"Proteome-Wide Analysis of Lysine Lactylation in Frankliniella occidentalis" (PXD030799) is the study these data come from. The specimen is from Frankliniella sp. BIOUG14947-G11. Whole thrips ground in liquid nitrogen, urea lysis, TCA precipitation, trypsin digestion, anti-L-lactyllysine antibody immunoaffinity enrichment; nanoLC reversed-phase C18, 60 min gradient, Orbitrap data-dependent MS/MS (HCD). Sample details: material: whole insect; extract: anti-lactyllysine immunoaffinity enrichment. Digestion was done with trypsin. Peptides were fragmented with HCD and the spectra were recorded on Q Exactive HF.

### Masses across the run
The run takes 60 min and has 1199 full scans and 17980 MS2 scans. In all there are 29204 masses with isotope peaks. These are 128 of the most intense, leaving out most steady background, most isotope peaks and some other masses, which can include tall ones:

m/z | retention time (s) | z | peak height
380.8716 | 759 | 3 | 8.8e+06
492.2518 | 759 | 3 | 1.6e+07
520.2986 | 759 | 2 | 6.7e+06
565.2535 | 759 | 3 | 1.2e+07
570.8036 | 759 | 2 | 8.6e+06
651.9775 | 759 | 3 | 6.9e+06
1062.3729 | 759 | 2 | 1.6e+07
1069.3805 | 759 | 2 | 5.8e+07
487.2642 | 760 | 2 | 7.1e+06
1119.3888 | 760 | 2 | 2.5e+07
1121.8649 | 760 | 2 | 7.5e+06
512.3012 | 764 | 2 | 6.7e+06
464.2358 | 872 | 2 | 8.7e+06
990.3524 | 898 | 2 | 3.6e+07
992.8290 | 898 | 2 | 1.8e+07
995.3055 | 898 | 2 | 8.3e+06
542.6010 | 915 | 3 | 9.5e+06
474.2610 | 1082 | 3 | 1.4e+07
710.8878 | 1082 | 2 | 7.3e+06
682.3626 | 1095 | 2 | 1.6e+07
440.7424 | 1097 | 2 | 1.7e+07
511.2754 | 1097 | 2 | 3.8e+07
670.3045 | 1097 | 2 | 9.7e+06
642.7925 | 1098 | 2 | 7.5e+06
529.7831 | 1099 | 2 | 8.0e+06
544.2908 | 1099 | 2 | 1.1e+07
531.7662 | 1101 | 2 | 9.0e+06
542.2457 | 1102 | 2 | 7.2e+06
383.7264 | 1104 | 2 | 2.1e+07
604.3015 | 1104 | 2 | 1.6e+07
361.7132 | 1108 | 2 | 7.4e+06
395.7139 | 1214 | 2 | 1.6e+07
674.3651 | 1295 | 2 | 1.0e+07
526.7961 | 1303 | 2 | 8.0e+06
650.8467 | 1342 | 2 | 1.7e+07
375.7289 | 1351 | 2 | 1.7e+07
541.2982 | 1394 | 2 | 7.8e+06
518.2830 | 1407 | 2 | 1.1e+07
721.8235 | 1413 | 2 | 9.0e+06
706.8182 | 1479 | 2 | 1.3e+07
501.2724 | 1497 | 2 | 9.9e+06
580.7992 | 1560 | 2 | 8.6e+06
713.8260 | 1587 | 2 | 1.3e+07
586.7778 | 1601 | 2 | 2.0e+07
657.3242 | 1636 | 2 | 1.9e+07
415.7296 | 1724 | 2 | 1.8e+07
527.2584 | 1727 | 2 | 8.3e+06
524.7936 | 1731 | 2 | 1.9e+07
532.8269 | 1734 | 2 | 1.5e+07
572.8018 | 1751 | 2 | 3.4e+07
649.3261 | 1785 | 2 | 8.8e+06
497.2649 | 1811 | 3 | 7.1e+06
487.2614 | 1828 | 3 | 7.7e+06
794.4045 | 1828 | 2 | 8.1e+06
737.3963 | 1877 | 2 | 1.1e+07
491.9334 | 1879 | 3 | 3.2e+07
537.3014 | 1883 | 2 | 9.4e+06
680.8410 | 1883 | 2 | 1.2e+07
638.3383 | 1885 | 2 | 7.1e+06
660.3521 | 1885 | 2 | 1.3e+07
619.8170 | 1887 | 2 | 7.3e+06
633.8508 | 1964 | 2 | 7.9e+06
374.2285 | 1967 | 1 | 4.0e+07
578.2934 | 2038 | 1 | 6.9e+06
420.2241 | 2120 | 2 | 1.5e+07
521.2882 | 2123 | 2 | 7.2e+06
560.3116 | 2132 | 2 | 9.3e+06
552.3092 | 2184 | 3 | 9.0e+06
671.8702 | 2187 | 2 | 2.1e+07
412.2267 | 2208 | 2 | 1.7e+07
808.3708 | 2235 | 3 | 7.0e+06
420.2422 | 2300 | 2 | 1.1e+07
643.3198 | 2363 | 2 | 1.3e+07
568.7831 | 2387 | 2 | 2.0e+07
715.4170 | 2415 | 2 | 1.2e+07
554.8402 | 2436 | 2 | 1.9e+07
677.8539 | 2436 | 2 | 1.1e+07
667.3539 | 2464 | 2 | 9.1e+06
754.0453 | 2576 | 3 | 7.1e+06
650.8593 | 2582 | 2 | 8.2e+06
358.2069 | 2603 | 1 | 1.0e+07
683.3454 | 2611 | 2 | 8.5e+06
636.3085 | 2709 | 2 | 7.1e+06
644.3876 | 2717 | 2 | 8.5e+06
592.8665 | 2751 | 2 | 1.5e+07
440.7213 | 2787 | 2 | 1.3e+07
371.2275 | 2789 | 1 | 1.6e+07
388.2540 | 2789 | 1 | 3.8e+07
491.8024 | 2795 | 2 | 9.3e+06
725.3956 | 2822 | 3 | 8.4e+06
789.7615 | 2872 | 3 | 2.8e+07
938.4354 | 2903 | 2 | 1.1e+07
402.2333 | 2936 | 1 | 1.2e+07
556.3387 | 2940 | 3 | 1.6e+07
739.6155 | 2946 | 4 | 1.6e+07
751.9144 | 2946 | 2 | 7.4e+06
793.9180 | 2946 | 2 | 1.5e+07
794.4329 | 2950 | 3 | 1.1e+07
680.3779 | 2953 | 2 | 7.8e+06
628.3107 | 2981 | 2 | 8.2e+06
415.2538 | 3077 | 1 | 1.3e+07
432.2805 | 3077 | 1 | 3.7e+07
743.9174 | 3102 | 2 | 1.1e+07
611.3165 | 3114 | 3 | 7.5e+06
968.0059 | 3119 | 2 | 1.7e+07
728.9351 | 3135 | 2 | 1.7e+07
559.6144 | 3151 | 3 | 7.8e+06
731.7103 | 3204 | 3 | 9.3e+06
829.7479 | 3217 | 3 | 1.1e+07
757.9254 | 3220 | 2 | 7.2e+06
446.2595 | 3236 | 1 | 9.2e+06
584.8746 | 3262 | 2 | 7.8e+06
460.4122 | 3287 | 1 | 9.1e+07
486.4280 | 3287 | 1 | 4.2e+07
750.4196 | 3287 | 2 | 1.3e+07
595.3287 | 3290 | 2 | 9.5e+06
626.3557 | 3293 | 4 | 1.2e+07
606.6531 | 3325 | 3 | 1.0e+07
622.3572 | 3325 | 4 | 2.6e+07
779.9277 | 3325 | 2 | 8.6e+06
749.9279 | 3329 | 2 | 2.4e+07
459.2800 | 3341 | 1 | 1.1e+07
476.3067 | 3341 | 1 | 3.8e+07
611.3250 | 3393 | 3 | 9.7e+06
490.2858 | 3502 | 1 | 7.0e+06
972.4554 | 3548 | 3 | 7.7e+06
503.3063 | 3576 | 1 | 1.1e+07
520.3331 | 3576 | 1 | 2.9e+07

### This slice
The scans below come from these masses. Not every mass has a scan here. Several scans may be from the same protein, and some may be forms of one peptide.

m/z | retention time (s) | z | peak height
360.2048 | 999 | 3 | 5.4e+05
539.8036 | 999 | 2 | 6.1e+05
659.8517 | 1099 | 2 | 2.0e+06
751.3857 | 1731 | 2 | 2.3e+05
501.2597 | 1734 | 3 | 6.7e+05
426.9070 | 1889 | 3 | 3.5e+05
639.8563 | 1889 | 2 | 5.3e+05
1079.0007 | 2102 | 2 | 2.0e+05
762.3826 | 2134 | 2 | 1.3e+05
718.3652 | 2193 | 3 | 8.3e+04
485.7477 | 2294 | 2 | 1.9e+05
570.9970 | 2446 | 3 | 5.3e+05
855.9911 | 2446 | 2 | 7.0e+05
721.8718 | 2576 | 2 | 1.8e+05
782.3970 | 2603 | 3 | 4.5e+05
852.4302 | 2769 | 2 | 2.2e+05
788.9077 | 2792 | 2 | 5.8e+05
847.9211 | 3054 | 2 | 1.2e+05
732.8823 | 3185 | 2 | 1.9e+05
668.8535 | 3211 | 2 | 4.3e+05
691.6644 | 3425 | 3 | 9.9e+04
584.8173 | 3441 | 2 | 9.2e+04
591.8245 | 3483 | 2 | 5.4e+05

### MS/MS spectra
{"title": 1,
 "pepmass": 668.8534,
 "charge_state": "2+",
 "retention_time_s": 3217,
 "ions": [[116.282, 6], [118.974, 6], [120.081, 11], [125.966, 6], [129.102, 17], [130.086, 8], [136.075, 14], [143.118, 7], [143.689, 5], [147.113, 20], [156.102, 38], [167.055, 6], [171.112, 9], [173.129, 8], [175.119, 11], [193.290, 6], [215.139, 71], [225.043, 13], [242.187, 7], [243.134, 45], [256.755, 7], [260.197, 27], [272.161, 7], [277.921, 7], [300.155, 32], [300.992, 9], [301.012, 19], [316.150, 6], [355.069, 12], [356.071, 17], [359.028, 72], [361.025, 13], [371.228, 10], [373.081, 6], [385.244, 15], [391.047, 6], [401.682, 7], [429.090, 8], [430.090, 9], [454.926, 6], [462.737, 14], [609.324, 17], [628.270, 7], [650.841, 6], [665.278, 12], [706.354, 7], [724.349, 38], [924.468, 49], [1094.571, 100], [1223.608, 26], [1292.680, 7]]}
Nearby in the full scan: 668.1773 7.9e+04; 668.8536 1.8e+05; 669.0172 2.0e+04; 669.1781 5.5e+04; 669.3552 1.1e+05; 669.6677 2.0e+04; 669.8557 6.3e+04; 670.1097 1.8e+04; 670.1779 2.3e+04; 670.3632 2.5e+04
Top candidate: IEGLK[Lactyl]DFSDIK [high]
Protein: Apolipophorins (LOC113210405, A0A9C6UD72, Frankliniella occidentalis)
Labelled peaks: 120.08 [Imm-F]; 129.10 [y(1)-H2O+]; 130.09 [y(1)-NH3+]; 143.12 [internal-GL-CO]; 147.11 [y(1)+]; 171.11 [internal-GL]; 215.14 [a(2)+]; 242.19 [y(2)-H2O+]; 243.13 [b(2)+]; 260.20 [y(2)+]; 272.16 [a(3)+]; 300.16 [b(3)+]; 316.15 [internal-K[Lactyl]D]; 371.23 [internal-GLK[Lactyl]]; 462.74 [y(7)++]; 609.32 [y(5)+]; 724.35 [y(6)+]; 924.47 [y(7)+]; 1094.57 [y(9)+]; 1223.61 [y(10)+]

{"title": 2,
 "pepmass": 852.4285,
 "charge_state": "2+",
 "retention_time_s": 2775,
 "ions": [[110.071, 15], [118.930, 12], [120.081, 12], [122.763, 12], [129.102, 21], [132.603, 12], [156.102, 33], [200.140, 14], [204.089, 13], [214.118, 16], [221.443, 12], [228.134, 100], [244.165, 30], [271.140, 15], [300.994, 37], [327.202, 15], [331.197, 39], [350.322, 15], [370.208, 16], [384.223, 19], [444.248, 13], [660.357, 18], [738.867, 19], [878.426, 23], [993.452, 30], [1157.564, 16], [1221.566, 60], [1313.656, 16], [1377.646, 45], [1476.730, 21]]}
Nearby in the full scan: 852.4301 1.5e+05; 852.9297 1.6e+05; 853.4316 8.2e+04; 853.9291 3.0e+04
Top candidate: INVGVDLDM[Oxidation]AEK[Lactyl]SPK [high]
Protein: Apolipophorins (LOC113210405, A0A9C6UD72, Frankliniella occidentalis)
Labelled peaks: 129.10 [y(1)-H2O+]; 200.14 [a(2)+]; 214.12 [internal-NV]; 228.13 [b(2)+]; 244.17 [y(2)+]; 271.14 [internal-NVG]; 327.20 [b(3)+]; 331.20 [y(3)+]; 370.21 [internal-NVGV]; 384.22 [b(4)+]; 660.36 [y(5)+]; 738.87 [y(13)++]; 878.43 [y(7)+]; 993.45 [y(8)+]; 1157.56 [y(10)-CH4SO+]; 1221.57 [y(10)+]; 1313.66 [y(12)-CH4SO+]; 1377.65 [y(12)+]; 1476.73 [y(13)+]

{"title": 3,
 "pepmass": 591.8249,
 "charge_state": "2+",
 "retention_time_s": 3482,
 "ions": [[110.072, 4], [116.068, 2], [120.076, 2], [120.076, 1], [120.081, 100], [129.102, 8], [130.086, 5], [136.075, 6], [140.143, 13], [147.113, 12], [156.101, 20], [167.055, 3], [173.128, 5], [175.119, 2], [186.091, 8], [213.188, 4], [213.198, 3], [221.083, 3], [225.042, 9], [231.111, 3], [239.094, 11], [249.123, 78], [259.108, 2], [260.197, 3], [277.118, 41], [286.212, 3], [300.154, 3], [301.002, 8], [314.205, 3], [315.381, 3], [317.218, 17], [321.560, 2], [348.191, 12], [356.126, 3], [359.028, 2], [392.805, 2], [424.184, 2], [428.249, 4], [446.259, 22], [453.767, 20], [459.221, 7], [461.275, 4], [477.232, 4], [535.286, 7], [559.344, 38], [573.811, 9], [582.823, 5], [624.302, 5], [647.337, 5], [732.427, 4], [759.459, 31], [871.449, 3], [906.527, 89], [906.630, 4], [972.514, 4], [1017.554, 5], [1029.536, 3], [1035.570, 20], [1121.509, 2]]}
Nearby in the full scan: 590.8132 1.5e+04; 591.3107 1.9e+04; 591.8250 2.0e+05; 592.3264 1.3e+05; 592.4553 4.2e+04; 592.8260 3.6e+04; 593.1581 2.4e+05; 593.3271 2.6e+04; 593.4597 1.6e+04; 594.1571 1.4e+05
Top candidate: FEFK[Lactyl]IEGLK [high]
Protein: Apolipophorins (LOC113210405, A0A9C6UD72, Frankliniella occidentalis)
Labelled peaks: 120.08 [Imm-F]; 129.10 [y(1)-H2O+]; 130.09 [y(1)-NH3+]; 147.11 [y(1)+]; 249.12 [a(2)+]; 259.11 [b(2)-H2O+]; 260.20 [y(2)+]; 277.12 [b(2)+]; 286.21 [internal-K[Lactyl]I-CO]; 300.15 [internal-IEG]; 314.21 [internal-K[Lactyl]I]; 317.22 [y(3)+]; 348.19 [internal-FK[Lactyl]]; 424.18 [b(3)+]; 428.25 [y(4)-H2O+]; 446.26 [y(4)+]; 453.77 [y(7)++]; 459.22 [internal-EFK[Lactyl]-H2O]; 461.28 [internal-FK[Lactyl]I]; 477.23 [internal-EFK[Lactyl]]; 559.34 [y(5)+]; 582.82 [precursor-H2O++]; 624.30 [b(4)+]; 759.46 [y(6)+]; 906.53 [y(7)+]; 1017.55 [y(8)-H2O+]; 1035.57 [y(8)+]

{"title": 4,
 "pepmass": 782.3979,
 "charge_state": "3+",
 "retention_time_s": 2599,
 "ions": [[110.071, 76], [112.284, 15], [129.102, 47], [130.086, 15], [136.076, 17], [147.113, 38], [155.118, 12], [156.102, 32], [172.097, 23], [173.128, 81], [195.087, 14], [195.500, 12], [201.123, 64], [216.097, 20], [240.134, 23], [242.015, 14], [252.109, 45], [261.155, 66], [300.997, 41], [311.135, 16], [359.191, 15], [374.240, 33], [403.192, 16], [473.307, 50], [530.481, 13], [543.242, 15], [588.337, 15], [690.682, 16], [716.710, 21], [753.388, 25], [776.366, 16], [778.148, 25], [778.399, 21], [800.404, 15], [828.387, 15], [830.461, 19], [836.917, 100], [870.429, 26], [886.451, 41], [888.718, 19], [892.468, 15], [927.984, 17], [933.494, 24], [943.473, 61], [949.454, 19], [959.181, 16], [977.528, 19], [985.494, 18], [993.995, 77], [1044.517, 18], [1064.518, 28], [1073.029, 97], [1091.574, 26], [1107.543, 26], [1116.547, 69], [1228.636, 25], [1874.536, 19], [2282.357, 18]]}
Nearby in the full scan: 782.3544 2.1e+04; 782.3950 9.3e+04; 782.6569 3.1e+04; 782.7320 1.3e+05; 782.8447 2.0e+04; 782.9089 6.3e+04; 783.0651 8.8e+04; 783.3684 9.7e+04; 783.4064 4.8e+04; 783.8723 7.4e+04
Top candidate: LSGTTNVN[Deamidated]NK[hydroxyisobutyryl]HNFEIDVLNK isolated at M+1 [very low]; or LSGTTN[Deamidated]VNNK[hydroxyisobutyryl]HNFEIDVLNK isolated at M+1 [very low]; or LSGTTNVNN[Deamidated]K[hydroxyisobutyryl]HNFEIDVLNK isolated at M+1 [very low]
Protein: Apolipophorins (LOC113210405, A0A9C6UD72, Frankliniella occidentalis)
Labelled peaks for the first candidate: 110.07 [Imm-H]; 129.10 [y(1)-H2O+]; 130.09 [y(1)-NH3+]; 147.11 [y(1)+]; 173.13 [a(2)+]; 201.12 [b(2)+]; 240.13 [b(3)-H2O+]; 261.16 [y(2)+]; 359.19 [b(4)+]; 374.24 [y(3)+]; 473.31 [y(4)+]; 588.34 [y(5)+]; 830.46 [y(7)+]; 977.53 [y(8)+]; 1091.57 [y(9)+]; 1107.54 [y(19)-NH3++]; 1116.55 [b(10)+]; 1228.64 [y(10)+]

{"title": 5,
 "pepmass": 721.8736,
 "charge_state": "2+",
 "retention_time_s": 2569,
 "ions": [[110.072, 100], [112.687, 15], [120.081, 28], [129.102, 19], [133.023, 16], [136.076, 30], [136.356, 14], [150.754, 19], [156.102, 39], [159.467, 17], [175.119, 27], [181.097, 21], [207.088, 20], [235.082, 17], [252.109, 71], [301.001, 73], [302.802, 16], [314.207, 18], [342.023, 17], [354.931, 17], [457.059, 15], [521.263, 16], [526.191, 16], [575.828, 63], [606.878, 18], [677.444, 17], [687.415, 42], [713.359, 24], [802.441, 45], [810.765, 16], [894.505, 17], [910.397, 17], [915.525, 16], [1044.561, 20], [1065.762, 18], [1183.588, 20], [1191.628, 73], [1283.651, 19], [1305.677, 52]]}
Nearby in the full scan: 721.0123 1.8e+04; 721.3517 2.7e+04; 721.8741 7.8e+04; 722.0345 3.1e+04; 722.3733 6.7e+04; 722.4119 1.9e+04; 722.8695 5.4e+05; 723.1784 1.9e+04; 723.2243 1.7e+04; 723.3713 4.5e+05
Top candidate: HNFEIDVLNK[Carboxymethyl]R [moderate]
Protein: Apolipophorins (LOC113210405, A0A9C6UD72, Frankliniella occidentalis), if the peptide is right
Labelled peaks: 110.07 [Imm-H]; 120.08 [Imm-F]; 175.12 [y(1)+]; 235.08 [b(2)-NH3+]; 252.11 [b(2)+]; 687.42 [y(5)+]; 713.36 [precursor-NH3++]; 802.44 [y(6)+]; 915.53 [y(7)+]; 1044.56 [y(8)+]; 1191.63 [y(9)+]; 1305.68 [y(10)+]

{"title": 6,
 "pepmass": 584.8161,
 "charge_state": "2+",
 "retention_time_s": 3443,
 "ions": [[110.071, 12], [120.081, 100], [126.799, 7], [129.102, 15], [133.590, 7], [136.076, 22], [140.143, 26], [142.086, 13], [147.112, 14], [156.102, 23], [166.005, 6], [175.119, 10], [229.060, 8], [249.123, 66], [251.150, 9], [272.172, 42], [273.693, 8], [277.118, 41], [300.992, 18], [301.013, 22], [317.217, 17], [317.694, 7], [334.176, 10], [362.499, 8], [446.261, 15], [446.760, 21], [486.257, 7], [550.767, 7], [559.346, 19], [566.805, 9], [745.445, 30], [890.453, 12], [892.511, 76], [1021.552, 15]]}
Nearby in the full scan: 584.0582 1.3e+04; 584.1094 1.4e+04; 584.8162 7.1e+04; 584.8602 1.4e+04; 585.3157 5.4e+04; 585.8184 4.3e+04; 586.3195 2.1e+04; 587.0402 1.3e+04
Compared with scan 3, this peptide measures about 14.02 Da lighter. The peaks in common include scan 3's b(2)+, y(1)+, y(3)+, y(4)+ and y(5)+. Shifted by that mass, divided by the ion's charge: that scan's y(6)+ to 745.45, y(7)+ to 892.51, y(7)++ to 446.76, y(8)+ to 1021.55.
Top candidate: FEFK[Carboxymethyl]IEGLK [moderate]
Protein: Apolipophorins (LOC113210405, A0A9C6UD72, Frankliniella occidentalis), if the peptide is right
Labelled peaks: 120.08 [Imm-F]; 129.10 [y(1)-H2O+]; 147.11 [y(1)+]; 249.12 [a(2)+]; 277.12 [b(2)+]; 317.22 [y(3)+]; 334.18 [internal-FK[Carboxymethyl]]; 446.26 [y(4)+]; 446.76 [y(7)++]; 486.26 [internal-K[Carboxymethyl]IEG]; 559.35 [y(5)+]; 745.45 [y(6)+]; 892.51 [y(7)+]; 1021.55 [y(8)+]

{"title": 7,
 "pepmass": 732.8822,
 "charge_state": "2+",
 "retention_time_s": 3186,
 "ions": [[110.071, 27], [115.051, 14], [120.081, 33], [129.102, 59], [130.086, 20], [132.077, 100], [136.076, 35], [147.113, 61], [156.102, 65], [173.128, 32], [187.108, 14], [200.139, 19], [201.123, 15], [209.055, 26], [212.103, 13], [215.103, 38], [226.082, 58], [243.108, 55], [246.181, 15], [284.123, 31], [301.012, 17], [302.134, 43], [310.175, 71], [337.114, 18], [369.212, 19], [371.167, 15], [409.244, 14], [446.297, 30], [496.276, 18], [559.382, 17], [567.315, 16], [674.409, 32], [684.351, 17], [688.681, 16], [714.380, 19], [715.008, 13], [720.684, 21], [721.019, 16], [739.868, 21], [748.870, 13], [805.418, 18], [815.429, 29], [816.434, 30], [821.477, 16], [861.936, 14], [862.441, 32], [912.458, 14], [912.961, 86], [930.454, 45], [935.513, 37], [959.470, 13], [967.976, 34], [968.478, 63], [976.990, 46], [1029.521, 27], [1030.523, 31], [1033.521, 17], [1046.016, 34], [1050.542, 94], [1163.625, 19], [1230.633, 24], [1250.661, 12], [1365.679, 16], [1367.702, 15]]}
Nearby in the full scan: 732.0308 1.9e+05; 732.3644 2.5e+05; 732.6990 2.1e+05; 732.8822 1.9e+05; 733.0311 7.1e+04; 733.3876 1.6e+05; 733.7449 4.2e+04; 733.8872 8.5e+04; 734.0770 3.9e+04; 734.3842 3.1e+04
Top candidate: VDSIDNFDIK[Lactyl]VK [high]
Protein: Apolipophorins (LOC113210405, A0A9C6UD72, Frankliniella occidentalis)
Labelled peaks: 120.08 [Imm-F]; 129.10 [y(1)-H2O+]; 130.09 [y(1)-NH3+]; 147.11 [y(1)+]; 187.11 [a(2)+]; 215.10 [b(2)+]; 246.18 [y(2)+]; 284.12 [b(3)-H2O+]; 302.13 [b(3)+]; 446.30 [y(3)+]; 559.38 [y(4)+]; 674.41 [y(5)+]; 821.48 [y(6)+]; 935.51 [y(7)+]; 1033.52 [y(8)-NH3+]; 1050.54 [y(8)+]; 1163.63 [y(9)+]; 1250.66 [y(10)+]; 1365.68 [y(11)+]

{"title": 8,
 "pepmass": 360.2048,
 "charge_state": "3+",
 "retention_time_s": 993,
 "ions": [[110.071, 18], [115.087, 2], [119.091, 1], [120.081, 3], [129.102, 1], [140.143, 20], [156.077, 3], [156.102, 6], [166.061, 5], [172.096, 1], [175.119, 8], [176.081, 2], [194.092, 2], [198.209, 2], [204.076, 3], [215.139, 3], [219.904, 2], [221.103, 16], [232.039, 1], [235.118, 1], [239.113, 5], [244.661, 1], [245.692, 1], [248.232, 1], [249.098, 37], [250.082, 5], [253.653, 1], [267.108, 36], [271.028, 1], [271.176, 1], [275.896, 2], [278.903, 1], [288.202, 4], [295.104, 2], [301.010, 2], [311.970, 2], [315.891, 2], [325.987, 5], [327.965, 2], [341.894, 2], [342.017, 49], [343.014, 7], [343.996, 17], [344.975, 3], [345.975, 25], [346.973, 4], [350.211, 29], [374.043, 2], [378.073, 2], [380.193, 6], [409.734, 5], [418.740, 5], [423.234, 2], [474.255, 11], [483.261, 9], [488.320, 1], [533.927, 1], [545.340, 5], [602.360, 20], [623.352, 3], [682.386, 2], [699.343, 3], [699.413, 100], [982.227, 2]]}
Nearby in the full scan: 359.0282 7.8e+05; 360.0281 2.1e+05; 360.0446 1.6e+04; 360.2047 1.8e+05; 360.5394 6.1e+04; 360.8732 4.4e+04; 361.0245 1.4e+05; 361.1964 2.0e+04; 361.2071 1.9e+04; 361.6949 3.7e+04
Top candidate: IEHPGGK[Lactyl]LR [high]
Protein: Apolipophorins (LOC113210405, A0A9C6UD72, Frankliniella occidentalis)
Labelled peaks: 110.07 [Imm-H]; 175.12 [y(1)+]; 215.14 [a(2)+]; 235.12 [internal-HP]; 239.11 [internal-EH-CO]; 244.66 [y(3)++]; 249.10 [internal-EH-H2O]; 267.11 [internal-EH]; 271.18 [y(2)-NH3+]; 288.20 [y(2)+]; 350.21 [y(6)++]; 380.19 [b(3)+]; 418.74 [y(7)++]; 474.26 [y(8)-H2O++]; 483.26 [y(8)++]; 488.32 [y(3)+]; 545.34 [y(4)+]; 602.36 [y(5)+]; 682.39 [y(6)-NH3+]; 699.41 [y(6)+]

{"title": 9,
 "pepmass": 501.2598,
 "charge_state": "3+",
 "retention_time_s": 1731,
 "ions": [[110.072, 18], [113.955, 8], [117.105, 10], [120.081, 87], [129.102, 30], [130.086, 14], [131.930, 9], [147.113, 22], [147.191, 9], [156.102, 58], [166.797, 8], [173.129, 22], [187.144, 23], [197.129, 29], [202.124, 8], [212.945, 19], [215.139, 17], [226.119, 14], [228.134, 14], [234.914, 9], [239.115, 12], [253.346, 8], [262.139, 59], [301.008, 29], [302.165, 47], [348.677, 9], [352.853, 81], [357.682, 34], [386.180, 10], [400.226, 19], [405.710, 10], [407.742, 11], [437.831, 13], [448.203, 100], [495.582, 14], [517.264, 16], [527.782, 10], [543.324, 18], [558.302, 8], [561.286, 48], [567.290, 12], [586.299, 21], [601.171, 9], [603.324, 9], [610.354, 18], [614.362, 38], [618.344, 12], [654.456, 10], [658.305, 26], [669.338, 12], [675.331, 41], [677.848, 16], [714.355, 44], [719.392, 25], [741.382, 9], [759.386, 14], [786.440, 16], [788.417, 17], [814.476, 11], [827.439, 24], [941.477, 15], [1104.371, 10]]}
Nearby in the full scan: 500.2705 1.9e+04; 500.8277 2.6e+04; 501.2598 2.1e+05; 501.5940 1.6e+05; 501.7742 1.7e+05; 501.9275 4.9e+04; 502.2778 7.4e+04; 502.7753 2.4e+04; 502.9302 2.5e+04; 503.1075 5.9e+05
Top candidate: FTHK[Lactyl]QLNLGEDK [high]
Protein: Apolipophorins (LOC113210405, A0A9C6UD72, Frankliniella occidentalis)
Labelled peaks: 110.07 [Imm-H]; 120.08 [Imm-F]; 129.10 [y(1)-H2O+]; 130.09 [y(1)-NH3+]; 147.11 [y(1)+]; 228.13 [internal-LN]; 239.12 [internal-TH]; 262.14 [y(2)+]; 348.68 [b(5)-H2O++]; 357.68 [b(5)++]; 386.18 [b(3)+]; 405.71 [b(6)-NH3++]; 448.20 [y(4)+]; 495.58 [precursor-NH3+++]; 527.78 [b(8)++]; 558.30 [a(4)+]; 561.29 [y(5)+]; 567.29 [internal-THK[Lactyl]Q]; 586.30 [b(4)+]; 658.31 [y(6)-NH3+]; 675.33 [y(6)+]; 677.85 [y(11)++]; 714.36 [b(5)+]; 788.42 [y(7)+]; 827.44 [b(6)+]; 941.48 [b(7)+]

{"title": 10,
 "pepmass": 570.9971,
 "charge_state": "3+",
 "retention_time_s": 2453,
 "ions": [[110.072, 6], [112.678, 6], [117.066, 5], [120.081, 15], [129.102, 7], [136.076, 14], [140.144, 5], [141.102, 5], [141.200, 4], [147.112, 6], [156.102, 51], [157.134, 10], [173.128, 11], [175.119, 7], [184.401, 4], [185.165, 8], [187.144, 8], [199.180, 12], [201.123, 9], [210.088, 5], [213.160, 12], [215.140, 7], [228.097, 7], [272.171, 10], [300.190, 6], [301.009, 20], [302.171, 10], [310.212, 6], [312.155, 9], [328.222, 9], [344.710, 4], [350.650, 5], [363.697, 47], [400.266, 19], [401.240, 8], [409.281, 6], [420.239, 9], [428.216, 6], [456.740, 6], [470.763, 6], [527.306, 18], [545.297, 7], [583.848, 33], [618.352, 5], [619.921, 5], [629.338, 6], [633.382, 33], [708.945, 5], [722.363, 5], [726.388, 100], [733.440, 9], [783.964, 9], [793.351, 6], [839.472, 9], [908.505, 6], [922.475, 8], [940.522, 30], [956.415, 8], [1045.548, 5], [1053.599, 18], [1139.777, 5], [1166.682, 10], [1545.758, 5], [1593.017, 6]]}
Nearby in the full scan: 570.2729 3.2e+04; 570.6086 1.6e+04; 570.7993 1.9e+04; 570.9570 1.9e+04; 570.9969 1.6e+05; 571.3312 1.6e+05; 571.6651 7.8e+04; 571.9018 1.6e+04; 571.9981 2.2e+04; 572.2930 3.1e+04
Top candidate: GSTK[Lactyl]VILTLPNDKPR [high]
Protein: Apolipophorins (LOC113210405, A0A9C6UD72, Frankliniella occidentalis)
Labelled peaks: 117.07 [a(2)+]; 175.12 [y(1)+]; 185.17 [internal-VI-CO]; 187.14 [internal-LT-CO]; 213.16 [internal-VI]; 215.14 [internal-LT]; 228.10 [b(3)-H2O+]; 272.17 [y(2)+]; 300.19 [internal-K[Lactyl]V]; 302.17 [internal-TK[Lactyl]]; 310.21 [internal-ILT-H2O]; 328.22 [internal-ILT]; 363.70 [y(6)++]; 400.27 [y(3)+]; 401.24 [internal-TK[Lactyl]V]; 420.24 [y(7)++]; 428.22 [b(4)-H2O+]; 470.76 [y(8)++]; 527.31 [y(9)++]; 545.30 [b(5)+]; 583.85 [y(10)++]; 629.34 [y(5)+]; 633.38 [y(11)++]; 726.39 [y(6)+]; 733.44 [y(12)++]; 783.96 [y(13)++]; 839.47 [y(7)+]; 940.52 [y(8)+]; 1053.60 [y(9)+]; 1166.68 [y(10)+]

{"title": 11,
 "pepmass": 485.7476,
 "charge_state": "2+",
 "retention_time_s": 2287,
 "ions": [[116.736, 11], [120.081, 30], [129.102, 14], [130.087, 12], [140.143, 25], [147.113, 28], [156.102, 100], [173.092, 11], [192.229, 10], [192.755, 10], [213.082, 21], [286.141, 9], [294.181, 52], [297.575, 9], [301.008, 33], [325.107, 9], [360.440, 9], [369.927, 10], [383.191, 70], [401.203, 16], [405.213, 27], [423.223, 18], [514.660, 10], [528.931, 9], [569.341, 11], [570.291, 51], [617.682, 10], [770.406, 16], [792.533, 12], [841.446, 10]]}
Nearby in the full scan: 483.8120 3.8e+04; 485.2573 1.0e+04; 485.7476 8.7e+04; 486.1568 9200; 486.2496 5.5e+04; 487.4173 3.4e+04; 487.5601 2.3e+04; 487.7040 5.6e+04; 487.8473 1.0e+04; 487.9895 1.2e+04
Top candidate: EAK[Lactyl]FEFK [high]
Protein: Apolipophorins (LOC113210405, A0A9C6UD72, Frankliniella occidentalis)
Labelled peaks: 120.08 [Imm-F]; 129.10 [y(1)-H2O+]; 130.09 [y(1)-NH3+]; 147.11 [y(1)+]; 173.09 [a(2)+]; 294.18 [y(2)+]; 383.19 [b(3)-H2O+]; 401.20 [b(3)+]; 405.21 [y(3)-H2O+]; 423.22 [y(3)+]; 570.29 [y(4)+]; 770.41 [y(5)+]; 841.45 [y(6)+]

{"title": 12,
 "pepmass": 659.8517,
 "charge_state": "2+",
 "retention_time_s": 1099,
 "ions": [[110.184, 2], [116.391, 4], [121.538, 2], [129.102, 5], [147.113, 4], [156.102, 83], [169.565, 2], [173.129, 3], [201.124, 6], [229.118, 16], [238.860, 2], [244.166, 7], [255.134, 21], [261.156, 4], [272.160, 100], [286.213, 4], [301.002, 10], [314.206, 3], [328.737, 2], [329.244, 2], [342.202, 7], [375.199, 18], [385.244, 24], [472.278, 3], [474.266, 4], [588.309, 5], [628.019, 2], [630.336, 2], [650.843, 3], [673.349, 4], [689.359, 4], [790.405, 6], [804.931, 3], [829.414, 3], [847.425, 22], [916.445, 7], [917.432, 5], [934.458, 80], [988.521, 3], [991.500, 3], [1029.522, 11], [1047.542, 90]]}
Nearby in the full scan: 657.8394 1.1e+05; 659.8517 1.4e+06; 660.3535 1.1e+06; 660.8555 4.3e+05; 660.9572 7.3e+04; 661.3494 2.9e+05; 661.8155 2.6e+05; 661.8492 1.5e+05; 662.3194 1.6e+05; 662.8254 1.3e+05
Top candidate: AK[Lactyl]LSGTTNVNNK [high]
Protein: Apolipophorins (LOC113210405, A0A9C6UD72, Frankliniella occidentalis)
Labelled peaks: 129.10 [y(1)-H2O+]; 147.11 [y(1)+]; 173.13 [internal-LS-CO]; 201.12 [internal-LS]; 244.17 [a(2)+]; 255.13 [b(2)-NH3+]; 261.16 [y(2)+]; 272.16 [b(2)+]; 286.21 [internal-K[Lactyl]L-CO]; 314.21 [internal-K[Lactyl]L]; 375.20 [y(3)+]; 385.24 [b(3)+]; 472.28 [b(4)+]; 474.27 [y(4)+]; 588.31 [y(5)+]; 650.84 [precursor-H2O++]; 689.36 [y(6)+]; 790.41 [y(7)+]; 829.41 [y(8)-H2O+]; 847.43 [y(8)+]; 916.45 [y(9)-H2O+]; 917.43 [y(9)-NH3+]; 934.46 [y(9)+]; 1047.54 [y(10)+]

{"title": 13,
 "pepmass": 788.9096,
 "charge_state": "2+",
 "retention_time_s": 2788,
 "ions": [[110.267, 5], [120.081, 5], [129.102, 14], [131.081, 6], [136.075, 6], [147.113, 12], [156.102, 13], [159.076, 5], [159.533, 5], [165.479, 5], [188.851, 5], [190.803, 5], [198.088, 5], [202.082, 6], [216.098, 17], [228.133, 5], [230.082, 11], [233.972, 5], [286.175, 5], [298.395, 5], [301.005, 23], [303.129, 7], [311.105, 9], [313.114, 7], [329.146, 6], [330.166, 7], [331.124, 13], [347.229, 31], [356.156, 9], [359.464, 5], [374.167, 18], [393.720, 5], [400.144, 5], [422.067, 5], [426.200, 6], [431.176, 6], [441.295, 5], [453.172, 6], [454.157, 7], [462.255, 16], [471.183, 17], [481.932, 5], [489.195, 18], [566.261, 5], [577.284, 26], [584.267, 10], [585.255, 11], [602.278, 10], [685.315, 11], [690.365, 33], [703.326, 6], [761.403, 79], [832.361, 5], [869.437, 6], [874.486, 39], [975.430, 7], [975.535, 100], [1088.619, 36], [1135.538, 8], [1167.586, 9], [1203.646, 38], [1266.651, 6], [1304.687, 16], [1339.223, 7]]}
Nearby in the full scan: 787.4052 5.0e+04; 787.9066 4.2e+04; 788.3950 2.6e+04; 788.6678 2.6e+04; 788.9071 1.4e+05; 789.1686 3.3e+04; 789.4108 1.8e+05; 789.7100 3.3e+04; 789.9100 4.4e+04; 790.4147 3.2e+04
Top candidate: ASNTDITLALDDK[Lactyl]K [high]
Protein: Apolipophorins (LOC113210405, A0A9C6UD72, Frankliniella occidentalis)
Labelled peaks: 129.10 [y(1)-H2O+]; 131.08 [a(2)+]; 147.11 [y(1)+]; 159.08 [b(2)+]; 198.09 [internal-NT-H2O]; 202.08 [internal-SN]; 216.10 [internal-NT]; 286.18 [internal-TLA]; 303.13 [internal-SNT]; 313.11 [internal-NTD-H2O]; 330.17 [internal-TDI]; 331.12 [internal-NTD]; 347.23 [y(2)+]; 356.16 [b(4)-H2O+]; 374.17 [b(4)+]; 431.18 [internal-DDK[Lactyl]]; 462.26 [y(3)+]; 471.18 [b(5)-H2O+]; 489.20 [b(5)+]; 577.28 [y(4)+]; 584.27 [b(6)-H2O+]; 585.26 [b(6)-NH3+]; 602.28 [b(6)+]; 685.32 [b(7)-H2O+]; 690.37 [y(5)+]; 703.33 [b(7)+]; 761.40 [y(6)+]; 869.44 [b(9)-H2O+]; 874.49 [y(7)+]; 975.54 [y(8)+]; 1088.62 [y(9)+]; 1203.65 [y(10)+]; 1304.69 [y(11)+]

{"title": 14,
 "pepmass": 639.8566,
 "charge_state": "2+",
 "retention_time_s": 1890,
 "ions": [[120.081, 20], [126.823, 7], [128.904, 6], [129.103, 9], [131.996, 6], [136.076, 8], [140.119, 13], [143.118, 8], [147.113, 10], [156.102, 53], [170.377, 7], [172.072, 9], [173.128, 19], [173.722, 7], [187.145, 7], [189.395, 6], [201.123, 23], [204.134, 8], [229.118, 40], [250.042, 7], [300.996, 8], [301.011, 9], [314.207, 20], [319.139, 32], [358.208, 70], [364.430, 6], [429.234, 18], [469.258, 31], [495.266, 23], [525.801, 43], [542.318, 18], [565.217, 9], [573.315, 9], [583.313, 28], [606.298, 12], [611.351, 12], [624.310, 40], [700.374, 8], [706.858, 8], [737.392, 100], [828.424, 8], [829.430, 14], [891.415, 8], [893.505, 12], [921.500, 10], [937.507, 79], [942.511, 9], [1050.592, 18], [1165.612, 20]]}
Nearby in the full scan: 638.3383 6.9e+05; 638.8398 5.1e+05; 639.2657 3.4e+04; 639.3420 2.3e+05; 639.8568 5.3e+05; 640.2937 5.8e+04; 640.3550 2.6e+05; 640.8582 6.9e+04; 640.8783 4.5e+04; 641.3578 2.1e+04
Top candidate: IDIK[Lactyl]IEHPGGK [high]
Protein: Apolipophorins (LOC113210405, A0A9C6UD72, Frankliniella occidentalis)
Labelled peaks: 129.10 [y(1)-H2O+]; 147.11 [y(1)+]; 201.12 [a(2)+]; 204.13 [y(2)+]; 229.12 [b(2)+]; 314.21 [a(3)+]; 358.21 [y(4)+]; 429.23 [internal-DIK[Lactyl]]; 469.26 [y(8)++]; 495.27 [y(5)+]; 525.80 [y(9)++]; 542.32 [b(4)+]; 583.31 [y(10)++]; 606.30 [y(6)-H2O+]; 624.31 [y(6)+]; 737.39 [y(7)+]; 893.51 [a(7)+]; 921.50 [b(7)+]; 937.51 [y(8)+]; 1050.59 [y(9)+]; 1165.61 [y(10)+]

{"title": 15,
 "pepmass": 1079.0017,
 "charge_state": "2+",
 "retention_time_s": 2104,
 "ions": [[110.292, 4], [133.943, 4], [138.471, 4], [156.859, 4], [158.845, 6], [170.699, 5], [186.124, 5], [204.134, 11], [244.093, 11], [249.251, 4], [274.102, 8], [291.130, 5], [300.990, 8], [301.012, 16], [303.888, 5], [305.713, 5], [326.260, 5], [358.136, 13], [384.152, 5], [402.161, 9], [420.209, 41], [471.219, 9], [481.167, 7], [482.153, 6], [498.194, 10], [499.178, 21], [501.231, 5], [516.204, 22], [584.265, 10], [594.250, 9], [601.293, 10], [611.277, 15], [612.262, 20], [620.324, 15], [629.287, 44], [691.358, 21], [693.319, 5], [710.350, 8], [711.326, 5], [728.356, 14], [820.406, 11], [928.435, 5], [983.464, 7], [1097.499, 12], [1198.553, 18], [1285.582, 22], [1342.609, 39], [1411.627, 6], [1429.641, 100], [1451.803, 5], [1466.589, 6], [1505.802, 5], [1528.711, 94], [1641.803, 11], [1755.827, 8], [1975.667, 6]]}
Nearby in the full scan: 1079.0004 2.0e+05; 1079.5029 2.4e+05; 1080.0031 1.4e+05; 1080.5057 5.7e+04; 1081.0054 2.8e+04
Top candidate: SADQNIVSGSTNYEAK[Lactyl]SEGK [high]
Protein: Apolipophorins (LOC113210405, A0A9C6UD72, Frankliniella occidentalis)
Labelled peaks: 186.12 [y(2)-H2O+]; 204.13 [y(2)+]; 244.09 [internal-DQ]; 274.10 [b(3)+]; 358.14 [internal-DQN]; 384.15 [b(4)-H2O+]; 402.16 [b(4)+]; 420.21 [y(4)+]; 471.22 [internal-DQNI]; 498.19 [b(5)-H2O+]; 499.18 [b(5)-NH3+]; 516.20 [b(5)+]; 601.29 [a(6)+]; 611.28 [b(6)-H2O+]; 612.26 [b(6)-NH3+]; 620.32 [y(5)+]; 629.29 [b(6)+]; 691.36 [y(6)+]; 710.35 [b(7)-H2O+]; 711.33 [b(7)-NH3+]; 728.36 [b(7)+]; 820.41 [y(7)+]; 983.46 [y(8)+]; 1097.50 [y(9)+]; 1198.55 [y(10)+]; 1285.58 [y(11)+]; 1342.61 [y(12)+]; 1411.63 [y(13)-H2O+]; 1429.64 [y(13)+]; 1528.71 [y(14)+]; 1641.80 [y(15)+]; 1755.83 [y(16)+]

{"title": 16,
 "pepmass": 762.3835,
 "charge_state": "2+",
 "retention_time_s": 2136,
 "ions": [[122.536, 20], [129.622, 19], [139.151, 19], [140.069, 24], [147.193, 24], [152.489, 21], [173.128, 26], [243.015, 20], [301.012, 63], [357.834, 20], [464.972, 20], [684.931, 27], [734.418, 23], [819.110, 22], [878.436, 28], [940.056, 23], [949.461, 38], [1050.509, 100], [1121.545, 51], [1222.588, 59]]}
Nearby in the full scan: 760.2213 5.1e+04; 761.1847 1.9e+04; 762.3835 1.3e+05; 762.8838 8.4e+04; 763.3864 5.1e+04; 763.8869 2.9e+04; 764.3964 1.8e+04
Top candidate: LSTTATATWDEK[Lactyl]K [very low]; or LSTTATATWDEKK[Lactyl] [very low]
Positional isomers that this scan does not fully resolve.
Protein: Apolipophorins (LOC113210405, A0A9C6UD72, Frankliniella occidentalis), if the peptide is right
Labelled peaks for the first candidate: 173.13 [a(2)+]; 949.46 [y(7)+]; 1050.51 [y(8)+]; 1121.55 [y(9)+]; 1222.59 [y(10)+]

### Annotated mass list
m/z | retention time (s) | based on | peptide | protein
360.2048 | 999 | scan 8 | IEHPGGK[Lactyl]LR | Apolipophorins (A0A9C6UD72)
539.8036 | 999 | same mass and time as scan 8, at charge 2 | IEHPGGK[Lactyl]LR | Apolipophorins (A0A9C6UD72)
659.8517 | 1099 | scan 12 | AK[Lactyl]LSGTTNVNNK | Apolipophorins (A0A9C6UD72)
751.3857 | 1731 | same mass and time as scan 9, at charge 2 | FTHK[Lactyl]QLNLGEDK | Apolipophorins (A0A9C6UD72)
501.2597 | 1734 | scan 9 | FTHK[Lactyl]QLNLGEDK | Apolipophorins (A0A9C6UD72)
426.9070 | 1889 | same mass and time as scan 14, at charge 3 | IDIK[Lactyl]IEHPGGK | Apolipophorins (A0A9C6UD72)
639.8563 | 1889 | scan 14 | IDIK[Lactyl]IEHPGGK | Apolipophorins (A0A9C6UD72)
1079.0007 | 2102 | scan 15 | SADQNIVSGSTNYEAK[Lactyl]SEGK | Apolipophorins (A0A9C6UD72)
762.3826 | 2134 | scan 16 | LSTTATATWDEK[Lactyl]K (only a guess) | Apolipophorins (A0A9C6UD72), if the peptide is right
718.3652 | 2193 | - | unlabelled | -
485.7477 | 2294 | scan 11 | EAK[Lactyl]FEFK | Apolipophorins (A0A9C6UD72)
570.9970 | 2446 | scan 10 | GSTK[Lactyl]VILTLPNDKPR | Apolipophorins (A0A9C6UD72)
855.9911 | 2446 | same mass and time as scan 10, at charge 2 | GSTK[Lactyl]VILTLPNDKPR | Apolipophorins (A0A9C6UD72)
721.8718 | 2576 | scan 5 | HNFEIDVLNK[Carboxymethyl]R (uncertain) | Apolipophorins (A0A9C6UD72), if the peptide is right
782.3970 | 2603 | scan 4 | LSGTTNVN[Deamidated]NK[hydroxyisobutyryl]HNFEIDVLNK isolated at M+1 (uncertain) | Apolipophorins (A0A9C6UD72)
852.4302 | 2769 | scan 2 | INVGVDLDM[Oxidation]AEK[Lactyl]SPK | Apolipophorins (A0A9C6UD72)
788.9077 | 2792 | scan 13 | ASNTDITLALDDK[Lactyl]K | Apolipophorins (A0A9C6UD72)
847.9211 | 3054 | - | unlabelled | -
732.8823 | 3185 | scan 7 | VDSIDNFDIK[Lactyl]VK | Apolipophorins (A0A9C6UD72)
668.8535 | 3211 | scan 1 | IEGLK[Lactyl]DFSDIK | Apolipophorins (A0A9C6UD72)
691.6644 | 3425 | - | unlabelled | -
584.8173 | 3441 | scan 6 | FEFK[Carboxymethyl]IEGLK (uncertain) | Apolipophorins (A0A9C6UD72), if the peptide is right
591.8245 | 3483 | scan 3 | FEFK[Lactyl]IEGLK | Apolipophorins (A0A9C6UD72)

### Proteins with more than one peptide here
- Scans 1, 2, 3, 4, 7, 8, 9, 10, 11, 12, 13, 14 and 15: 13 peptides of Apolipophorins (LOC113210405, A0A9C6UD72, Frankliniella occidentalis). These scans cover residues 1797-1811, 1841-1880, 1886-1927, 1964-1975, 2006-2025 and 2048-2059 of its 3418 residues. Scans 5, 6 and 16 may belong here too.